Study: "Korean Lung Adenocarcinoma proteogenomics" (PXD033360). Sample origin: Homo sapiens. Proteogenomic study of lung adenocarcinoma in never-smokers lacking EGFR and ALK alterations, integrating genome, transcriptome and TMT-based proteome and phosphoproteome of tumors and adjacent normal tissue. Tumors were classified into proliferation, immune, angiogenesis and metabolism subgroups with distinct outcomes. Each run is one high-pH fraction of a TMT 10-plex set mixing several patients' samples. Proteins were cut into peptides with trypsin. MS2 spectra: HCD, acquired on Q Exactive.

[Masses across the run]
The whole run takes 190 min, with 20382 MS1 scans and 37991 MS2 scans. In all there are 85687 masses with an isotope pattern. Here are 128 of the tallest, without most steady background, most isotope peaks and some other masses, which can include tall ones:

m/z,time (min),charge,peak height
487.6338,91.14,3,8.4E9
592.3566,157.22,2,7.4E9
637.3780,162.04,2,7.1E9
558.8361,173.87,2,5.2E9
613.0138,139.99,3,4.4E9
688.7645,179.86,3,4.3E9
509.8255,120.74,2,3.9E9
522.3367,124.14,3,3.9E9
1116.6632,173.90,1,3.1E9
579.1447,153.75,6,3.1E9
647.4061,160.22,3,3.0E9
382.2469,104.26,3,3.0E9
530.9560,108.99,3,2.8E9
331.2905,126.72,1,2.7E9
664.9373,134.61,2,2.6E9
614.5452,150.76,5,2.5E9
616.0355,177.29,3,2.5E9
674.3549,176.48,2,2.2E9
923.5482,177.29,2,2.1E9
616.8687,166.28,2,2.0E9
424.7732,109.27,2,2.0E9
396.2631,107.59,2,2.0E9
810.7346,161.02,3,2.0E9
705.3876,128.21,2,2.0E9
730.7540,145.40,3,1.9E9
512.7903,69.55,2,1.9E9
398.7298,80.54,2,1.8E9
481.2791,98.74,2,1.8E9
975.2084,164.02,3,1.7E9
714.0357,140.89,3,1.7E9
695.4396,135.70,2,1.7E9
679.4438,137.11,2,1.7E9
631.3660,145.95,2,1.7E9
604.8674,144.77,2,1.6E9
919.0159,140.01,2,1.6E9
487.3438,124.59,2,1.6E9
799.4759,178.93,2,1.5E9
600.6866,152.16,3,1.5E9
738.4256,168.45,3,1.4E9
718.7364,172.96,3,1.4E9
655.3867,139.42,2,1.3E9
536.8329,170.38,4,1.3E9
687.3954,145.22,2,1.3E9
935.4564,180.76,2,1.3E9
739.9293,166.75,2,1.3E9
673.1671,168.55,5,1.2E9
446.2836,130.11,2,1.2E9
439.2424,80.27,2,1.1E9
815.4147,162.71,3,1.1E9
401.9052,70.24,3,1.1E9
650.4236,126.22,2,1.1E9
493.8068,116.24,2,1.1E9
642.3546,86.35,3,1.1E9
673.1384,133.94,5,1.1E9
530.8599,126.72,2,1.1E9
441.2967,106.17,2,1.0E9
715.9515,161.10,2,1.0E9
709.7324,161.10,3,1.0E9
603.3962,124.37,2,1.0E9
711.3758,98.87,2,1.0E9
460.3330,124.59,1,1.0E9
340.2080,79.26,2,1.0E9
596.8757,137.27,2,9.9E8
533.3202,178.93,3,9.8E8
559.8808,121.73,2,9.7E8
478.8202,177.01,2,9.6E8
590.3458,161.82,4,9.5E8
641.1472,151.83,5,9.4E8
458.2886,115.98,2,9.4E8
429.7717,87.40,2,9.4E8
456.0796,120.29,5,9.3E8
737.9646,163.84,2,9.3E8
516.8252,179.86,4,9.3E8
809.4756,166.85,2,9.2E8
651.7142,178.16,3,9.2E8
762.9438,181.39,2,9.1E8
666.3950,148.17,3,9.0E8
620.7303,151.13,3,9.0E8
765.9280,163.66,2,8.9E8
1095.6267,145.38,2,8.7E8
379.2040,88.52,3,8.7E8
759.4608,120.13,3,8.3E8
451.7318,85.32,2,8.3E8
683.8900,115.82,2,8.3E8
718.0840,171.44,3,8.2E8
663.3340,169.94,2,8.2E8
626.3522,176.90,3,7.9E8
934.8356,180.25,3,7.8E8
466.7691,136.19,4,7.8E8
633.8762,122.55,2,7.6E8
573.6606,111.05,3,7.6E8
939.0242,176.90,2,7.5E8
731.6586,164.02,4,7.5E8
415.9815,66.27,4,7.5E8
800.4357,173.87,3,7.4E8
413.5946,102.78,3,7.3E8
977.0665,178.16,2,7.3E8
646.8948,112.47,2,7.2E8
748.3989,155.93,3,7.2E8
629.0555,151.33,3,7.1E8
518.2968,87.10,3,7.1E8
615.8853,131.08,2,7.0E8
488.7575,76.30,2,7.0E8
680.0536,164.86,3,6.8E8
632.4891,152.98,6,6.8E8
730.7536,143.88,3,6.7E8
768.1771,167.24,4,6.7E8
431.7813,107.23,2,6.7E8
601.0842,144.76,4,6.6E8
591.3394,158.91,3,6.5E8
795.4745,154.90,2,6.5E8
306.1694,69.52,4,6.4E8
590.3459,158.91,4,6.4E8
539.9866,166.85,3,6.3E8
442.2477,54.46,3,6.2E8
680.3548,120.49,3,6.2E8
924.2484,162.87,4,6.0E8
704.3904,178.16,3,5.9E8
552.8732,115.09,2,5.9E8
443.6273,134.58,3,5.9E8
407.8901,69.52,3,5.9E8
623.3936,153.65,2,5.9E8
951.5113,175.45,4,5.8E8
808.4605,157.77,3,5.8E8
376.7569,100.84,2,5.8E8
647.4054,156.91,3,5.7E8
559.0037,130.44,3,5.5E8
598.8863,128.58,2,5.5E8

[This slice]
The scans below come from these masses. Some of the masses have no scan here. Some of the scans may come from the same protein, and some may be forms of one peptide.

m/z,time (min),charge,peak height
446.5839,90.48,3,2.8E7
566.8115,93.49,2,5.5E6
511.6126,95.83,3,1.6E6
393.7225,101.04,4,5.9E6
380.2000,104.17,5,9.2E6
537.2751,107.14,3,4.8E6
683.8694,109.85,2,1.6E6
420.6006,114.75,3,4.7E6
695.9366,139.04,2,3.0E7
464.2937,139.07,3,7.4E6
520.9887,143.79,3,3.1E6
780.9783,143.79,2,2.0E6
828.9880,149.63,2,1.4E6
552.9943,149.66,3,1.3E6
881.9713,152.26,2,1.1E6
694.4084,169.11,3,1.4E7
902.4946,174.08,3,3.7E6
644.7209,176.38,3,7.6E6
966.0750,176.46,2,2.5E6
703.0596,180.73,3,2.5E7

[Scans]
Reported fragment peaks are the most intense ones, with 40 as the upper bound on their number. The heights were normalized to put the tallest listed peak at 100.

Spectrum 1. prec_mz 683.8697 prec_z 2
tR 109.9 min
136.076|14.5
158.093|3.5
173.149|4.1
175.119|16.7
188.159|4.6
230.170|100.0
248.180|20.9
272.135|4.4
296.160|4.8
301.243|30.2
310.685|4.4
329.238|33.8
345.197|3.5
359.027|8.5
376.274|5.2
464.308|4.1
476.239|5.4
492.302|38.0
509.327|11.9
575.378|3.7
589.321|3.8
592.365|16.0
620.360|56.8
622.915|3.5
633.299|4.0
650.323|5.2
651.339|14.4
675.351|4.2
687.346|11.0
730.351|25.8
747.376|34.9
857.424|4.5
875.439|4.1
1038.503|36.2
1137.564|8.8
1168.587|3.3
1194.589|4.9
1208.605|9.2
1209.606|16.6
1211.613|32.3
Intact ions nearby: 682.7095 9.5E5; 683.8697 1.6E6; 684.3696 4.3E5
Interpreted peaks:
136.076: Imm-Y
158.093: y1-NH3
175.119: y1
230.170: cleaved tag
272.135: y2-NH3
296.160: int. PPT
301.243: a1
329.238: b1
464.308: a2
492.302: b2
592.365: a3
620.360: b3
633.299: y5-NH3
650.323: y5
675.351: precursor-NH3++
730.351: y6-NH3
747.376: y6
857.424: y7-H2O
875.439: y7
1038.503: y8
Putative IDs:
  (tmt)-VYQPPTYNR (0.99)

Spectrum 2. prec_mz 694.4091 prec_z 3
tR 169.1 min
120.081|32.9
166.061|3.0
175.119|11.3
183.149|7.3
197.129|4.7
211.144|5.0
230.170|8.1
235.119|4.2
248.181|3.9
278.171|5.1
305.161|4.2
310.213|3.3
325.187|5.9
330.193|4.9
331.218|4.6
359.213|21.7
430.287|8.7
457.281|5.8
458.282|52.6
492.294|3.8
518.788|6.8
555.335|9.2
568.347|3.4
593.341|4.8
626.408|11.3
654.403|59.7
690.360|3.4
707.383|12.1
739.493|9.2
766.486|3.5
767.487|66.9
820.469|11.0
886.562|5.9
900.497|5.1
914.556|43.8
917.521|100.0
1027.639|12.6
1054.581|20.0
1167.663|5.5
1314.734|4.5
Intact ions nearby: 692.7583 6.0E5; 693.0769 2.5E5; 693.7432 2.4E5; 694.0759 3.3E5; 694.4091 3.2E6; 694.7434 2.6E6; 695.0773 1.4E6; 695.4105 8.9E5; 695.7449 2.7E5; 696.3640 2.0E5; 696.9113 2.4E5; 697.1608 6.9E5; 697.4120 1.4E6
Interpreted peaks:
120.081: Imm-F
175.119: y1
183.149: int. PL-CO
197.129: int. VP
211.144: int. PL
230.170: cleaved tag
235.119: int. HP
305.161: y2-NH3
310.213: int. PVI
325.187: int. PLN
331.218: a1
359.213: b1
430.287: a2
457.281: int. PVIF
458.282: b2
492.294: y4
518.788: y9-H2O++
555.335: b3
593.341: y5
626.408: a4
654.403: b4
690.360: y6-NH3
707.383: y6
739.493: a5
767.487: b5
820.469: y7
886.562: a6
900.497: y8-NH3
914.556: b6
917.521: y8
1027.639: b7
1054.581: y9
1167.663: y10
1314.734: y11
Putative IDs:
  (tmt)-EVPVIFIHPLNTGLFR (0.99)

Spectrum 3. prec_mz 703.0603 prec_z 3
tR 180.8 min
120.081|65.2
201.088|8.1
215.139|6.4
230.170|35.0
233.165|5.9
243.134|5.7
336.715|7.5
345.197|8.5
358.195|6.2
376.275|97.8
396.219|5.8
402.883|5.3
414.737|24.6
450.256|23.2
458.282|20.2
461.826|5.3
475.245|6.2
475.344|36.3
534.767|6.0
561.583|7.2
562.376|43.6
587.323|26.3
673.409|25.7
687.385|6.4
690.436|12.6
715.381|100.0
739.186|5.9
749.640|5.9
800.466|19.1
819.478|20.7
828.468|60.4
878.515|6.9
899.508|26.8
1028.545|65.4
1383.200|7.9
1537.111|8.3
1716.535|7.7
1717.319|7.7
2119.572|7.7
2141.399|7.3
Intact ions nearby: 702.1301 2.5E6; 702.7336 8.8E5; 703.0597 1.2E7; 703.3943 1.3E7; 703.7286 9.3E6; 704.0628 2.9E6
Interpreted peaks:
120.081: Imm-F
201.088: int. AE
215.139: int. IE-CO
230.170: cleaved tag
243.134: int. IE
336.715: y4-H2O++
345.197: b1
376.275: y1
458.282: b2
475.344: y2
562.376: y3
587.323: b3
673.409: y4-NH3
687.385: a4
690.436: y4
715.381: b4
800.466: a5
819.478: y5
828.468: b5
899.508: b6
1028.545: b7
Putative IDs:
  (tmt)-DIEQIAEFLEQSVK(tmt) (0.99)

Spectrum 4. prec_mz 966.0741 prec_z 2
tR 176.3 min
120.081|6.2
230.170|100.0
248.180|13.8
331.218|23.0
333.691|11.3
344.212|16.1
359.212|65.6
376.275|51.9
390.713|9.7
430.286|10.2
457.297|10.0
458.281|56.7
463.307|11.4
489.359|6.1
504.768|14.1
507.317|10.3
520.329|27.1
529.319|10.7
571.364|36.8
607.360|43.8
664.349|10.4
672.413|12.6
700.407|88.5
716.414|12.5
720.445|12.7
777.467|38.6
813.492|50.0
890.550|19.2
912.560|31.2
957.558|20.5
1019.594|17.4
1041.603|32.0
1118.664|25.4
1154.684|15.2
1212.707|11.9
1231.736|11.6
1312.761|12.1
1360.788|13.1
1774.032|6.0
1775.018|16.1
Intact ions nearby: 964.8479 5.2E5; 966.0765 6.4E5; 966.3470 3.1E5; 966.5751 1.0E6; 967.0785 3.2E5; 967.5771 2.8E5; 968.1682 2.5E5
Interpreted peaks:
230.170: cleaved tag
331.218: a1
359.212: b1
376.275: y1
430.286: a2
458.281: b2
463.307: y2
520.329: y3
571.364: b3
607.360: y4
672.413: a4
700.407: b4
720.445: y5
777.467: y6
813.492: b5
890.550: y7
912.560: b6
957.558: precursor-NH3++
1019.594: y8
1041.603: b7
1118.664: y9
1154.684: b8
1231.736: y10
1360.788: y11
Putative IDs:
  (tmt)-EVLEIVELGISGSK(tmt) (0.99)

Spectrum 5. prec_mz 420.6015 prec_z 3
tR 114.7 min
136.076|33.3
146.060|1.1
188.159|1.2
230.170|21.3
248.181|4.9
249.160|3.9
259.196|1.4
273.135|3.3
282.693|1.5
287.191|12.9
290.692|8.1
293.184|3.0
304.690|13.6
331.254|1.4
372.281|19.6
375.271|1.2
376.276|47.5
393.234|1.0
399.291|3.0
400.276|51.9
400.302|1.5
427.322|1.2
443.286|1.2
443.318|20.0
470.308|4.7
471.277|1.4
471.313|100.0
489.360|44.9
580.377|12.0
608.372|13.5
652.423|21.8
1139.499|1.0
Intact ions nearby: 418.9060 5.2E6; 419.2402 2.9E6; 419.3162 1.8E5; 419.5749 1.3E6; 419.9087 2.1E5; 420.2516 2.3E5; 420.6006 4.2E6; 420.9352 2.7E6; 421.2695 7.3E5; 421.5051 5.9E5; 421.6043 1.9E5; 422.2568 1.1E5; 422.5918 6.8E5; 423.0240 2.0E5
Interpreted peaks:
136.076: Imm-Y
230.170: cleaved tag
259.196: a1
287.191: b1
304.690: b4++
372.281: a2
376.276: y1
400.276: b2
443.318: a3
471.313: b3
489.360: y2
580.377: a4
608.372: b4
652.423: y3
Putative IDs:
  (tmt)-GLAHYLK(tmt) (0.99)

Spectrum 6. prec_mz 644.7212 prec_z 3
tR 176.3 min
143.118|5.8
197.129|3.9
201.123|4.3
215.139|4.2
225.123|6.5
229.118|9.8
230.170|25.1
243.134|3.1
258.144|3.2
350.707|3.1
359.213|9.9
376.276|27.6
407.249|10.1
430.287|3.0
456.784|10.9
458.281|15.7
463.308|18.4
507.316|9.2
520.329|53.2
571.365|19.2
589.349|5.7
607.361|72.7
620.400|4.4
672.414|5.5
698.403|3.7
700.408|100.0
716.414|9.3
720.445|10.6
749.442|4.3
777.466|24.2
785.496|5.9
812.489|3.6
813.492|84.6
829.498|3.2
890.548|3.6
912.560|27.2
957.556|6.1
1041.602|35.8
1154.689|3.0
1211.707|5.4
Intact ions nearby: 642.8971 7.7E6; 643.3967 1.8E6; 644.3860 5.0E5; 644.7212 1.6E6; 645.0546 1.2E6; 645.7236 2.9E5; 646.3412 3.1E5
Interpreted peaks:
201.123: int. IS
215.139: int. LE-CO
225.123: int. LE-H2O
229.118: int. VE
230.170: cleaved tag
243.134: int. LE
258.144: int. GIS
359.213: b1
376.276: y1
430.287: a2
458.281: b2
463.308: y2
520.329: y3
571.365: b3
589.349: y4-H2O
607.361: y4
672.414: a4
700.408: b4
720.445: y5
777.466: y6
785.496: a5
813.492: b5
890.548: y7
912.560: b6
1041.602: b7
1154.689: b8
1211.707: b9
Putative IDs:
  (tmt)-EVLEIVELGISGSK(tmt) via the M+1 peak (0.99)

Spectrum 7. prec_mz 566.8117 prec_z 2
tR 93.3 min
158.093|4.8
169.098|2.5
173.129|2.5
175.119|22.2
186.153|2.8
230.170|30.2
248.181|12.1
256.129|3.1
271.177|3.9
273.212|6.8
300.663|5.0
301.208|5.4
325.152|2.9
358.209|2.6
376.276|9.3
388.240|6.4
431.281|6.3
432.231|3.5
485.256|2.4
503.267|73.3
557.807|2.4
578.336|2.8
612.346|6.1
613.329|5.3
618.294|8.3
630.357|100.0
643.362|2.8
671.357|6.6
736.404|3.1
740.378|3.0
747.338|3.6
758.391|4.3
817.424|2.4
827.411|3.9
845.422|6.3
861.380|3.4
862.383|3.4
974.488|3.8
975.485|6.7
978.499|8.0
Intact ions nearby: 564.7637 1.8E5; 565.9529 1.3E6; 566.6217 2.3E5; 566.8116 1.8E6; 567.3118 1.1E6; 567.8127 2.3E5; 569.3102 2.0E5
Interpreted peaks:
158.093: y1-NH3
169.098: int. PA
175.119: y1
230.170: cleaved tag
256.129: int. PAS
271.177: y2-NH3
273.212: a1
301.208: b1
358.209: y3-NH3
388.240: b2
485.256: b3-H2O
503.267: b3
557.807: precursor-H2O++
612.346: y6-H2O
613.329: y6-NH3
630.357: y6
643.362: a5
671.357: b5
740.378: b6-H2O
758.391: b6
817.424: a7
827.411: b7-H2O
845.422: b7
Putative IDs:
  (tmt)-ASDPASSLR (0.99)
Likely also present: (tmt)-SDADENVSASDK(tmt) [z=3] - y1 376.276, b2 432.231, y3 578.336, b4 618.294, y5 736.404, b5 747.338, b6 861.380

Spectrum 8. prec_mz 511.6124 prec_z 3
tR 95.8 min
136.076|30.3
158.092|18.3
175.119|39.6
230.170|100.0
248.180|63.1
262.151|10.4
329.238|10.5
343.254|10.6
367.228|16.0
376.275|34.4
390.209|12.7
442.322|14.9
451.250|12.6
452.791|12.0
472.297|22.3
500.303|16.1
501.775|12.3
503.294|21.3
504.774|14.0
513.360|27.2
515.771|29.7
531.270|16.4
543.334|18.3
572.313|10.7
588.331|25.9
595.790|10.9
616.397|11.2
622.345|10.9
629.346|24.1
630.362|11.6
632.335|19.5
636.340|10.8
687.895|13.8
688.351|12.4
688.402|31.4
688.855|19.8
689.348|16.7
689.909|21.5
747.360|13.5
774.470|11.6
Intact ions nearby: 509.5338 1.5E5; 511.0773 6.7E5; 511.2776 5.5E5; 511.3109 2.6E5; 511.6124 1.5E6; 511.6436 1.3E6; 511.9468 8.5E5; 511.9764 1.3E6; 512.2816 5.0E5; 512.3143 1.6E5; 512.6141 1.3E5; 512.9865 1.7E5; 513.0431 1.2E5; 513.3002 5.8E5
Interpreted peaks:
158.092: y1-NH3
175.119: y1
230.170: cleaved tag
262.151: y2
343.254: b1
390.209: y3
451.250: b6++
472.297: b2
503.294: y4
515.771: b7++
531.270: y9++
543.334: b3
572.313: b8++
595.790: y10++
630.362: b4
632.335: y5
636.340: b9++
747.360: y6
Putative IDs:
  (tmt)-LEASRDELQSR (0.99)

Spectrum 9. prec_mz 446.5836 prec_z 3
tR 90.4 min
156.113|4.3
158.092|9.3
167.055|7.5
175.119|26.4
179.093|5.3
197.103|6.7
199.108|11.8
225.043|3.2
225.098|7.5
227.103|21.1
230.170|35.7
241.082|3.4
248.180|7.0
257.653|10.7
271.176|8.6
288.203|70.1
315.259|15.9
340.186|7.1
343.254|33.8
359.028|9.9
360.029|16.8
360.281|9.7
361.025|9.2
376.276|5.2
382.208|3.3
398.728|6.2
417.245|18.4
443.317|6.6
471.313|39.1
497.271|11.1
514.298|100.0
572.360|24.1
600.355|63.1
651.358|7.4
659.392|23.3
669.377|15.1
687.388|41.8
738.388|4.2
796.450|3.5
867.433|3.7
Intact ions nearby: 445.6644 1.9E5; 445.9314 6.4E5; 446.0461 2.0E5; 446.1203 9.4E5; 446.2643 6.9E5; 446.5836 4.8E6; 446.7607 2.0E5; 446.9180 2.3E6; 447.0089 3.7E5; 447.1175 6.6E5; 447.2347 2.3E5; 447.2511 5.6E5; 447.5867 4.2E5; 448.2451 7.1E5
Interpreted peaks:
158.092: y1-NH3
175.119: y1
197.103: int. SH-CO
199.108: int. PE-CO
225.098: int. SH
227.103: int. PE
230.170: cleaved tag
257.653: y4++
271.176: y2-NH3
288.203: y2
315.259: a1
340.186: int. PEL
343.254: b1
417.245: y3
443.317: a2
471.313: b2
497.271: y4-NH3
514.298: y4
572.360: a3
600.355: b3
651.358: y5
659.392: a4
669.377: b4-H2O
687.388: b4
738.388: y6
867.433: y7
Putative IDs:
  (tmt)-IQESHPELR (0.99)

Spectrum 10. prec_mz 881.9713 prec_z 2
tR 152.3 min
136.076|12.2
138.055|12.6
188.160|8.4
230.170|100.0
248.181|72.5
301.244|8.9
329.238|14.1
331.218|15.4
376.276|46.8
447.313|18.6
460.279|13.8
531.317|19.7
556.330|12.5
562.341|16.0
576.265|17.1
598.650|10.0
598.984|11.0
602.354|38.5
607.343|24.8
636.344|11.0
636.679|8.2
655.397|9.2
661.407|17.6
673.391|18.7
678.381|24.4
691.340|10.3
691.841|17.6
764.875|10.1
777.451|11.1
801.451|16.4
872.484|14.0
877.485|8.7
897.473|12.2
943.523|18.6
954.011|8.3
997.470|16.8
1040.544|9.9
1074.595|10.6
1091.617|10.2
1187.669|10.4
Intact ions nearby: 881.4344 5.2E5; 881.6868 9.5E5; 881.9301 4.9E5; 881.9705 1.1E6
Interpreted peaks:
136.076: Imm-Y
230.170: cleaved tag
576.265: b3
678.381: y13-H2O++
1074.595: y10
1187.669: y11
Putative IDs:
  (tmt)-C(cam)ADLSLSPIYPAAR (0.50)

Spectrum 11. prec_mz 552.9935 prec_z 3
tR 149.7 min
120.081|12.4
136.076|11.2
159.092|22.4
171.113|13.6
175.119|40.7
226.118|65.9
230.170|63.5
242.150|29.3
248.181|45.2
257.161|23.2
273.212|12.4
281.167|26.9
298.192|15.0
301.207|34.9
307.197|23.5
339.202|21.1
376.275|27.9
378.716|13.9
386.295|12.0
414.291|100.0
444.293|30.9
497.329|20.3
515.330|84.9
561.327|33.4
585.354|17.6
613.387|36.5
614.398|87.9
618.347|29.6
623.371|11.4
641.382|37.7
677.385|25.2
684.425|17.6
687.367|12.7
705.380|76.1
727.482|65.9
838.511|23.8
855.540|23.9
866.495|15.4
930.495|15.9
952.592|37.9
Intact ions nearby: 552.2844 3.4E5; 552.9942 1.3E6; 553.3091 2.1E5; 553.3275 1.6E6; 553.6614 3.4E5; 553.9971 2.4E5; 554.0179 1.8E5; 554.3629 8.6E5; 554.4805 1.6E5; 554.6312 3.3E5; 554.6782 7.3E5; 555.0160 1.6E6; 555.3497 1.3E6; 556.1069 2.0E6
Interpreted peaks:
171.113: int. VA
175.119: y1
226.118: int. PQ
230.170: cleaved tag
242.150: int. QL
257.161: y2-NH3
273.212: a1
301.207: b1
339.202: int. PQL
386.295: a2
414.291: b2
444.293: y4
497.329: b3-CH4SO
515.330: y5
561.327: b3
614.398: y6
618.347: b4
641.382: b5-CH4SO
677.385: a5
687.367: b5-H2O
705.380: b5
727.482: y7
838.511: y8-NH3
855.540: y8
866.495: b7-CH4SO
930.495: b7
952.592: y9
Putative IDs:
  (tmt)-ALM(ox)GSPQLVAAVVR (0.99)

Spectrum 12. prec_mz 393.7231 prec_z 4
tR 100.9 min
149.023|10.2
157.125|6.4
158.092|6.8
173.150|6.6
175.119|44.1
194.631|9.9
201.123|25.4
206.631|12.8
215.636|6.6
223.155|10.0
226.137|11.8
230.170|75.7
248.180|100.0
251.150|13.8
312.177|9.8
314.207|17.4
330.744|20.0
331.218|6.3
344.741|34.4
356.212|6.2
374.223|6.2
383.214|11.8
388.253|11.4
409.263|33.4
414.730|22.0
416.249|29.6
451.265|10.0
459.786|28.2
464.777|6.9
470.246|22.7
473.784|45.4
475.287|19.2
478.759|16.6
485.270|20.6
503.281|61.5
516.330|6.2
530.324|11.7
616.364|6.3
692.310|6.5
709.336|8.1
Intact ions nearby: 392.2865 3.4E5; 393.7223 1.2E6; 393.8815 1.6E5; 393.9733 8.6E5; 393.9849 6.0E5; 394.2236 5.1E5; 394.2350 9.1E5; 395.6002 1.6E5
Interpreted peaks: none made
Putative IDs: unknown

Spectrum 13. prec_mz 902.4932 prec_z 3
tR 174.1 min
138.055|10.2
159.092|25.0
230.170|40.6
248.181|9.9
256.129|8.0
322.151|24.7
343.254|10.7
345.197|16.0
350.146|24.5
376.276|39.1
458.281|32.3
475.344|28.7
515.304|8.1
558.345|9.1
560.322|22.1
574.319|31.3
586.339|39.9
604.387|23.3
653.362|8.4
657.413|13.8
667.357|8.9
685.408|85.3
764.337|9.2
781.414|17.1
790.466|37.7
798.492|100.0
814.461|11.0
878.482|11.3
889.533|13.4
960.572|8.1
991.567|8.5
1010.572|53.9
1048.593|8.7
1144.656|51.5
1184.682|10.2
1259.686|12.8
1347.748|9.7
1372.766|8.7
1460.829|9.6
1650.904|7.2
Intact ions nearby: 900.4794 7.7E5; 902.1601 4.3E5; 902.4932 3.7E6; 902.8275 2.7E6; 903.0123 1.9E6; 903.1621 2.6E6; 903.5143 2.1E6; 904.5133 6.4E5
Interpreted peaks:
159.092: Imm-W
230.170: cleaved tag
256.129: int. PSA
343.254: b1
350.146: int. PDH
376.276: y1
458.281: b2
475.344: y2
515.304: b3
558.345: a4
574.319: b9++
586.339: b4
604.387: y3
657.413: a5
667.357: b10++
685.408: b5
764.337: int. PDHWLD
781.414: b12++
790.466: y4
798.492: b6
889.533: y5
960.572: y6
1010.572: b8
1144.656: y8
1259.686: y9
1372.766: y10
Putative IDs:
  (tmt)-IDGAVIPDHWLDPSAVWEVK(tmt) (0.99)
Likely also present: (tmt)-DLYSGLIGPLIVC(cam)R [z=2] - y7 814.461, b6 878.482, b7 991.567, b8 1048.593, y11 1184.682, y12 1347.748, y13 1460.829

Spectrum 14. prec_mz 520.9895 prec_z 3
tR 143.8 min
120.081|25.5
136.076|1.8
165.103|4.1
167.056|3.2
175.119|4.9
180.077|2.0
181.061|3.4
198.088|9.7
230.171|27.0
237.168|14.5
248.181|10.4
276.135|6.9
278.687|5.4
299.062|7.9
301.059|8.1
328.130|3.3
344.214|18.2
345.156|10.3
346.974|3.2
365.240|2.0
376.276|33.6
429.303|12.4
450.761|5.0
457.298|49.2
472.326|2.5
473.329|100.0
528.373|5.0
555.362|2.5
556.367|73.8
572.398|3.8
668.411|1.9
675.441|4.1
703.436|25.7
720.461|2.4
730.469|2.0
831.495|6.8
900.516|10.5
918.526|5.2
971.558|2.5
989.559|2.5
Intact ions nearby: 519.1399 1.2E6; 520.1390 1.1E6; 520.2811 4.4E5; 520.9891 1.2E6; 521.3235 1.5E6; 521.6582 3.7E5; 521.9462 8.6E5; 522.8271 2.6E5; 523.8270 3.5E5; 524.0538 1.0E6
Interpreted peaks:
120.081: Imm-F
230.171: cleaved tag
237.168: y2++
276.135: int. FQ
344.214: b1
376.276: y1
429.303: a2
457.298: b2
473.329: y2
528.373: a3
556.367: b3
572.398: y3
675.441: a4
703.436: b4
730.469: y5
831.495: b5
900.516: b6-H2O
918.526: b6
971.558: b7-H2O
989.559: b7
Putative IDs:
  (tmt)-NIVFQSAVPK(tmt) (0.99)

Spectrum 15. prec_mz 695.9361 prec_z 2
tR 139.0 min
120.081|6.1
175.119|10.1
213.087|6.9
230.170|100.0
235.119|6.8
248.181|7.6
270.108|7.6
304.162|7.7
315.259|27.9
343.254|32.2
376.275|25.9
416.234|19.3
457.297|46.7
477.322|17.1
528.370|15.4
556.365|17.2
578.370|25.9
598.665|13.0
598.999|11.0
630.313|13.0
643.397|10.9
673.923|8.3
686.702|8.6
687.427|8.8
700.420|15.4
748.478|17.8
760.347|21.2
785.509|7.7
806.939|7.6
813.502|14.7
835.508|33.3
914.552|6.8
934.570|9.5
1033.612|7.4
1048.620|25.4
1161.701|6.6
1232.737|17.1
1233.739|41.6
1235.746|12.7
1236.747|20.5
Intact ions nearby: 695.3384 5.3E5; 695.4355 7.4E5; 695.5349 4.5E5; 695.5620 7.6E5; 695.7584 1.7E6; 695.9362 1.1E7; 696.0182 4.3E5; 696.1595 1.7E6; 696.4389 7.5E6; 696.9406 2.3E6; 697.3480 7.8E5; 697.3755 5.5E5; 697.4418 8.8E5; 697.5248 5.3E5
Interpreted peaks:
230.170: cleaved tag
315.259: a1
343.254: b1
376.275: y1
457.297: b2
477.322: y2
528.370: a3
556.365: b3
578.370: y3
643.397: b4
687.427: precursor-NH3++
700.420: b5
748.478: y5
785.509: a6
813.502: b6
835.508: y6
914.552: b7
934.570: y7
1048.620: y8
Putative IDs:
  (tmt)-INVSGLTTK(tmt) (0.99)

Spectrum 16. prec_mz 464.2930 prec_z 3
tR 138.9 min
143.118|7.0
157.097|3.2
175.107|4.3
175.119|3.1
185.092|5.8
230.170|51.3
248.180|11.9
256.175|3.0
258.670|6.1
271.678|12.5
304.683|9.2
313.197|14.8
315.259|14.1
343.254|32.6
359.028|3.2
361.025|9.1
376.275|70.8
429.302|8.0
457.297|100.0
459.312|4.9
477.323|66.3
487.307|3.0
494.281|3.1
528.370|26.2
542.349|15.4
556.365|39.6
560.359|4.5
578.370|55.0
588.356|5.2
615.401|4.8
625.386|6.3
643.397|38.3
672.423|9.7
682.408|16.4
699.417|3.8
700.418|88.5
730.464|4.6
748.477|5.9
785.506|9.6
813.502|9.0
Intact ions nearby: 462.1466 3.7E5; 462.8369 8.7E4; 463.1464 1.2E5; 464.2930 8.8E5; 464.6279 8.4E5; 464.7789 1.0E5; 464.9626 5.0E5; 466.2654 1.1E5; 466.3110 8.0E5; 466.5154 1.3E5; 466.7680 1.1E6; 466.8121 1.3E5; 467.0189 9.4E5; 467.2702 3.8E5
Same neutral mass as scan 15, at another charge and at about the same time. The peaks in common include scan 15's b3, b4, b5, b6, y1, y2, y3 and y5.
Interpreted peaks:
230.170: cleaved tag
315.259: a1
343.254: b1
376.275: y1
429.302: a2
457.297: b2
459.312: y2-H2O
477.323: y2
528.370: a3
556.365: b3
560.359: y3-H2O
578.370: y3
615.401: a4
625.386: b4-H2O
643.397: b4
672.423: a5
682.408: b5-H2O
700.418: b5
730.464: y5-H2O
748.477: y5
785.506: a6
813.502: b6
Putative IDs:
  (tmt)-INVSGLTTK(tmt) (0.99)

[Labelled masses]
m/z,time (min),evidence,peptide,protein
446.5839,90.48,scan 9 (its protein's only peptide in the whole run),(tmt)-IQESHPELR,SFXN1 (rests on one peptide)
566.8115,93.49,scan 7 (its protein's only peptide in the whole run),(tmt)-ASDPASSLR,REPS1 (rests on one peptide)
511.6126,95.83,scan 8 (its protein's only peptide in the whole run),(tmt)-LEASRDELQSR,TBC1D4 (rests on one peptide)
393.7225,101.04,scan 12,not assigned,-
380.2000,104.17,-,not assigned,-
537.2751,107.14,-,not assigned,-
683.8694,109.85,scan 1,(tmt)-VYQPPTYNR,ANGPTL2
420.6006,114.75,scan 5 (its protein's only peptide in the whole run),(tmt)-GLAHYLK(tmt),TCEAL4 (rests on one peptide)
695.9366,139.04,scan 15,(tmt)-INVSGLTTK(tmt),GOT1
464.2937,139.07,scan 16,(tmt)-INVSGLTTK(tmt),GOT1
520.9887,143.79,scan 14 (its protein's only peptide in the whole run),(tmt)-NIVFQSAVPK(tmt),GGA1 (rests on one peptide)
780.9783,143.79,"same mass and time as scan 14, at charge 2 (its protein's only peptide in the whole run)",(tmt)-NIVFQSAVPK(tmt),GGA1 (rests on one peptide)
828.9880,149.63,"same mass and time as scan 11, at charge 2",(tmt)-ALM(ox)GSPQLVAAVVR,JUP
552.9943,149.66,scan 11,(tmt)-ALM(ox)GSPQLVAAVVR,JUP
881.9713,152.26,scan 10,(tmt)-C(cam)ADLSLSPIYPAAR (uncertain),"LIG1, if the peptide is right"
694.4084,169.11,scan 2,(tmt)-EVPVIFIHPLNTGLFR,RALGAPB
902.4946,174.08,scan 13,(tmt)-IDGAVIPDHWLDPSAVWEVK(tmt),LIG1
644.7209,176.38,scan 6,(tmt)-EVLEIVELGISGSK(tmt) via the M+1 peak,RALGAPB
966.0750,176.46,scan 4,(tmt)-EVLEIVELGISGSK(tmt),RALGAPB
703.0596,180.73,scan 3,(tmt)-DIEQIAEFLEQSVK(tmt),LIG1

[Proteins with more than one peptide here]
- Scans 2, 4 and 6: 2 peptides of Ral GTPase-activating protein subunit beta (RALGAPB, Q86X10). These scans cover residues 859-872 and 1388-1403 of its 1494 residues.
- Scans 3 and 13: 2 peptides of DNA ligase 1 (LIG1, P18858). These scans cover residues 703-716 and 826-845 of its 919 residues. Scan 10 may belong here too.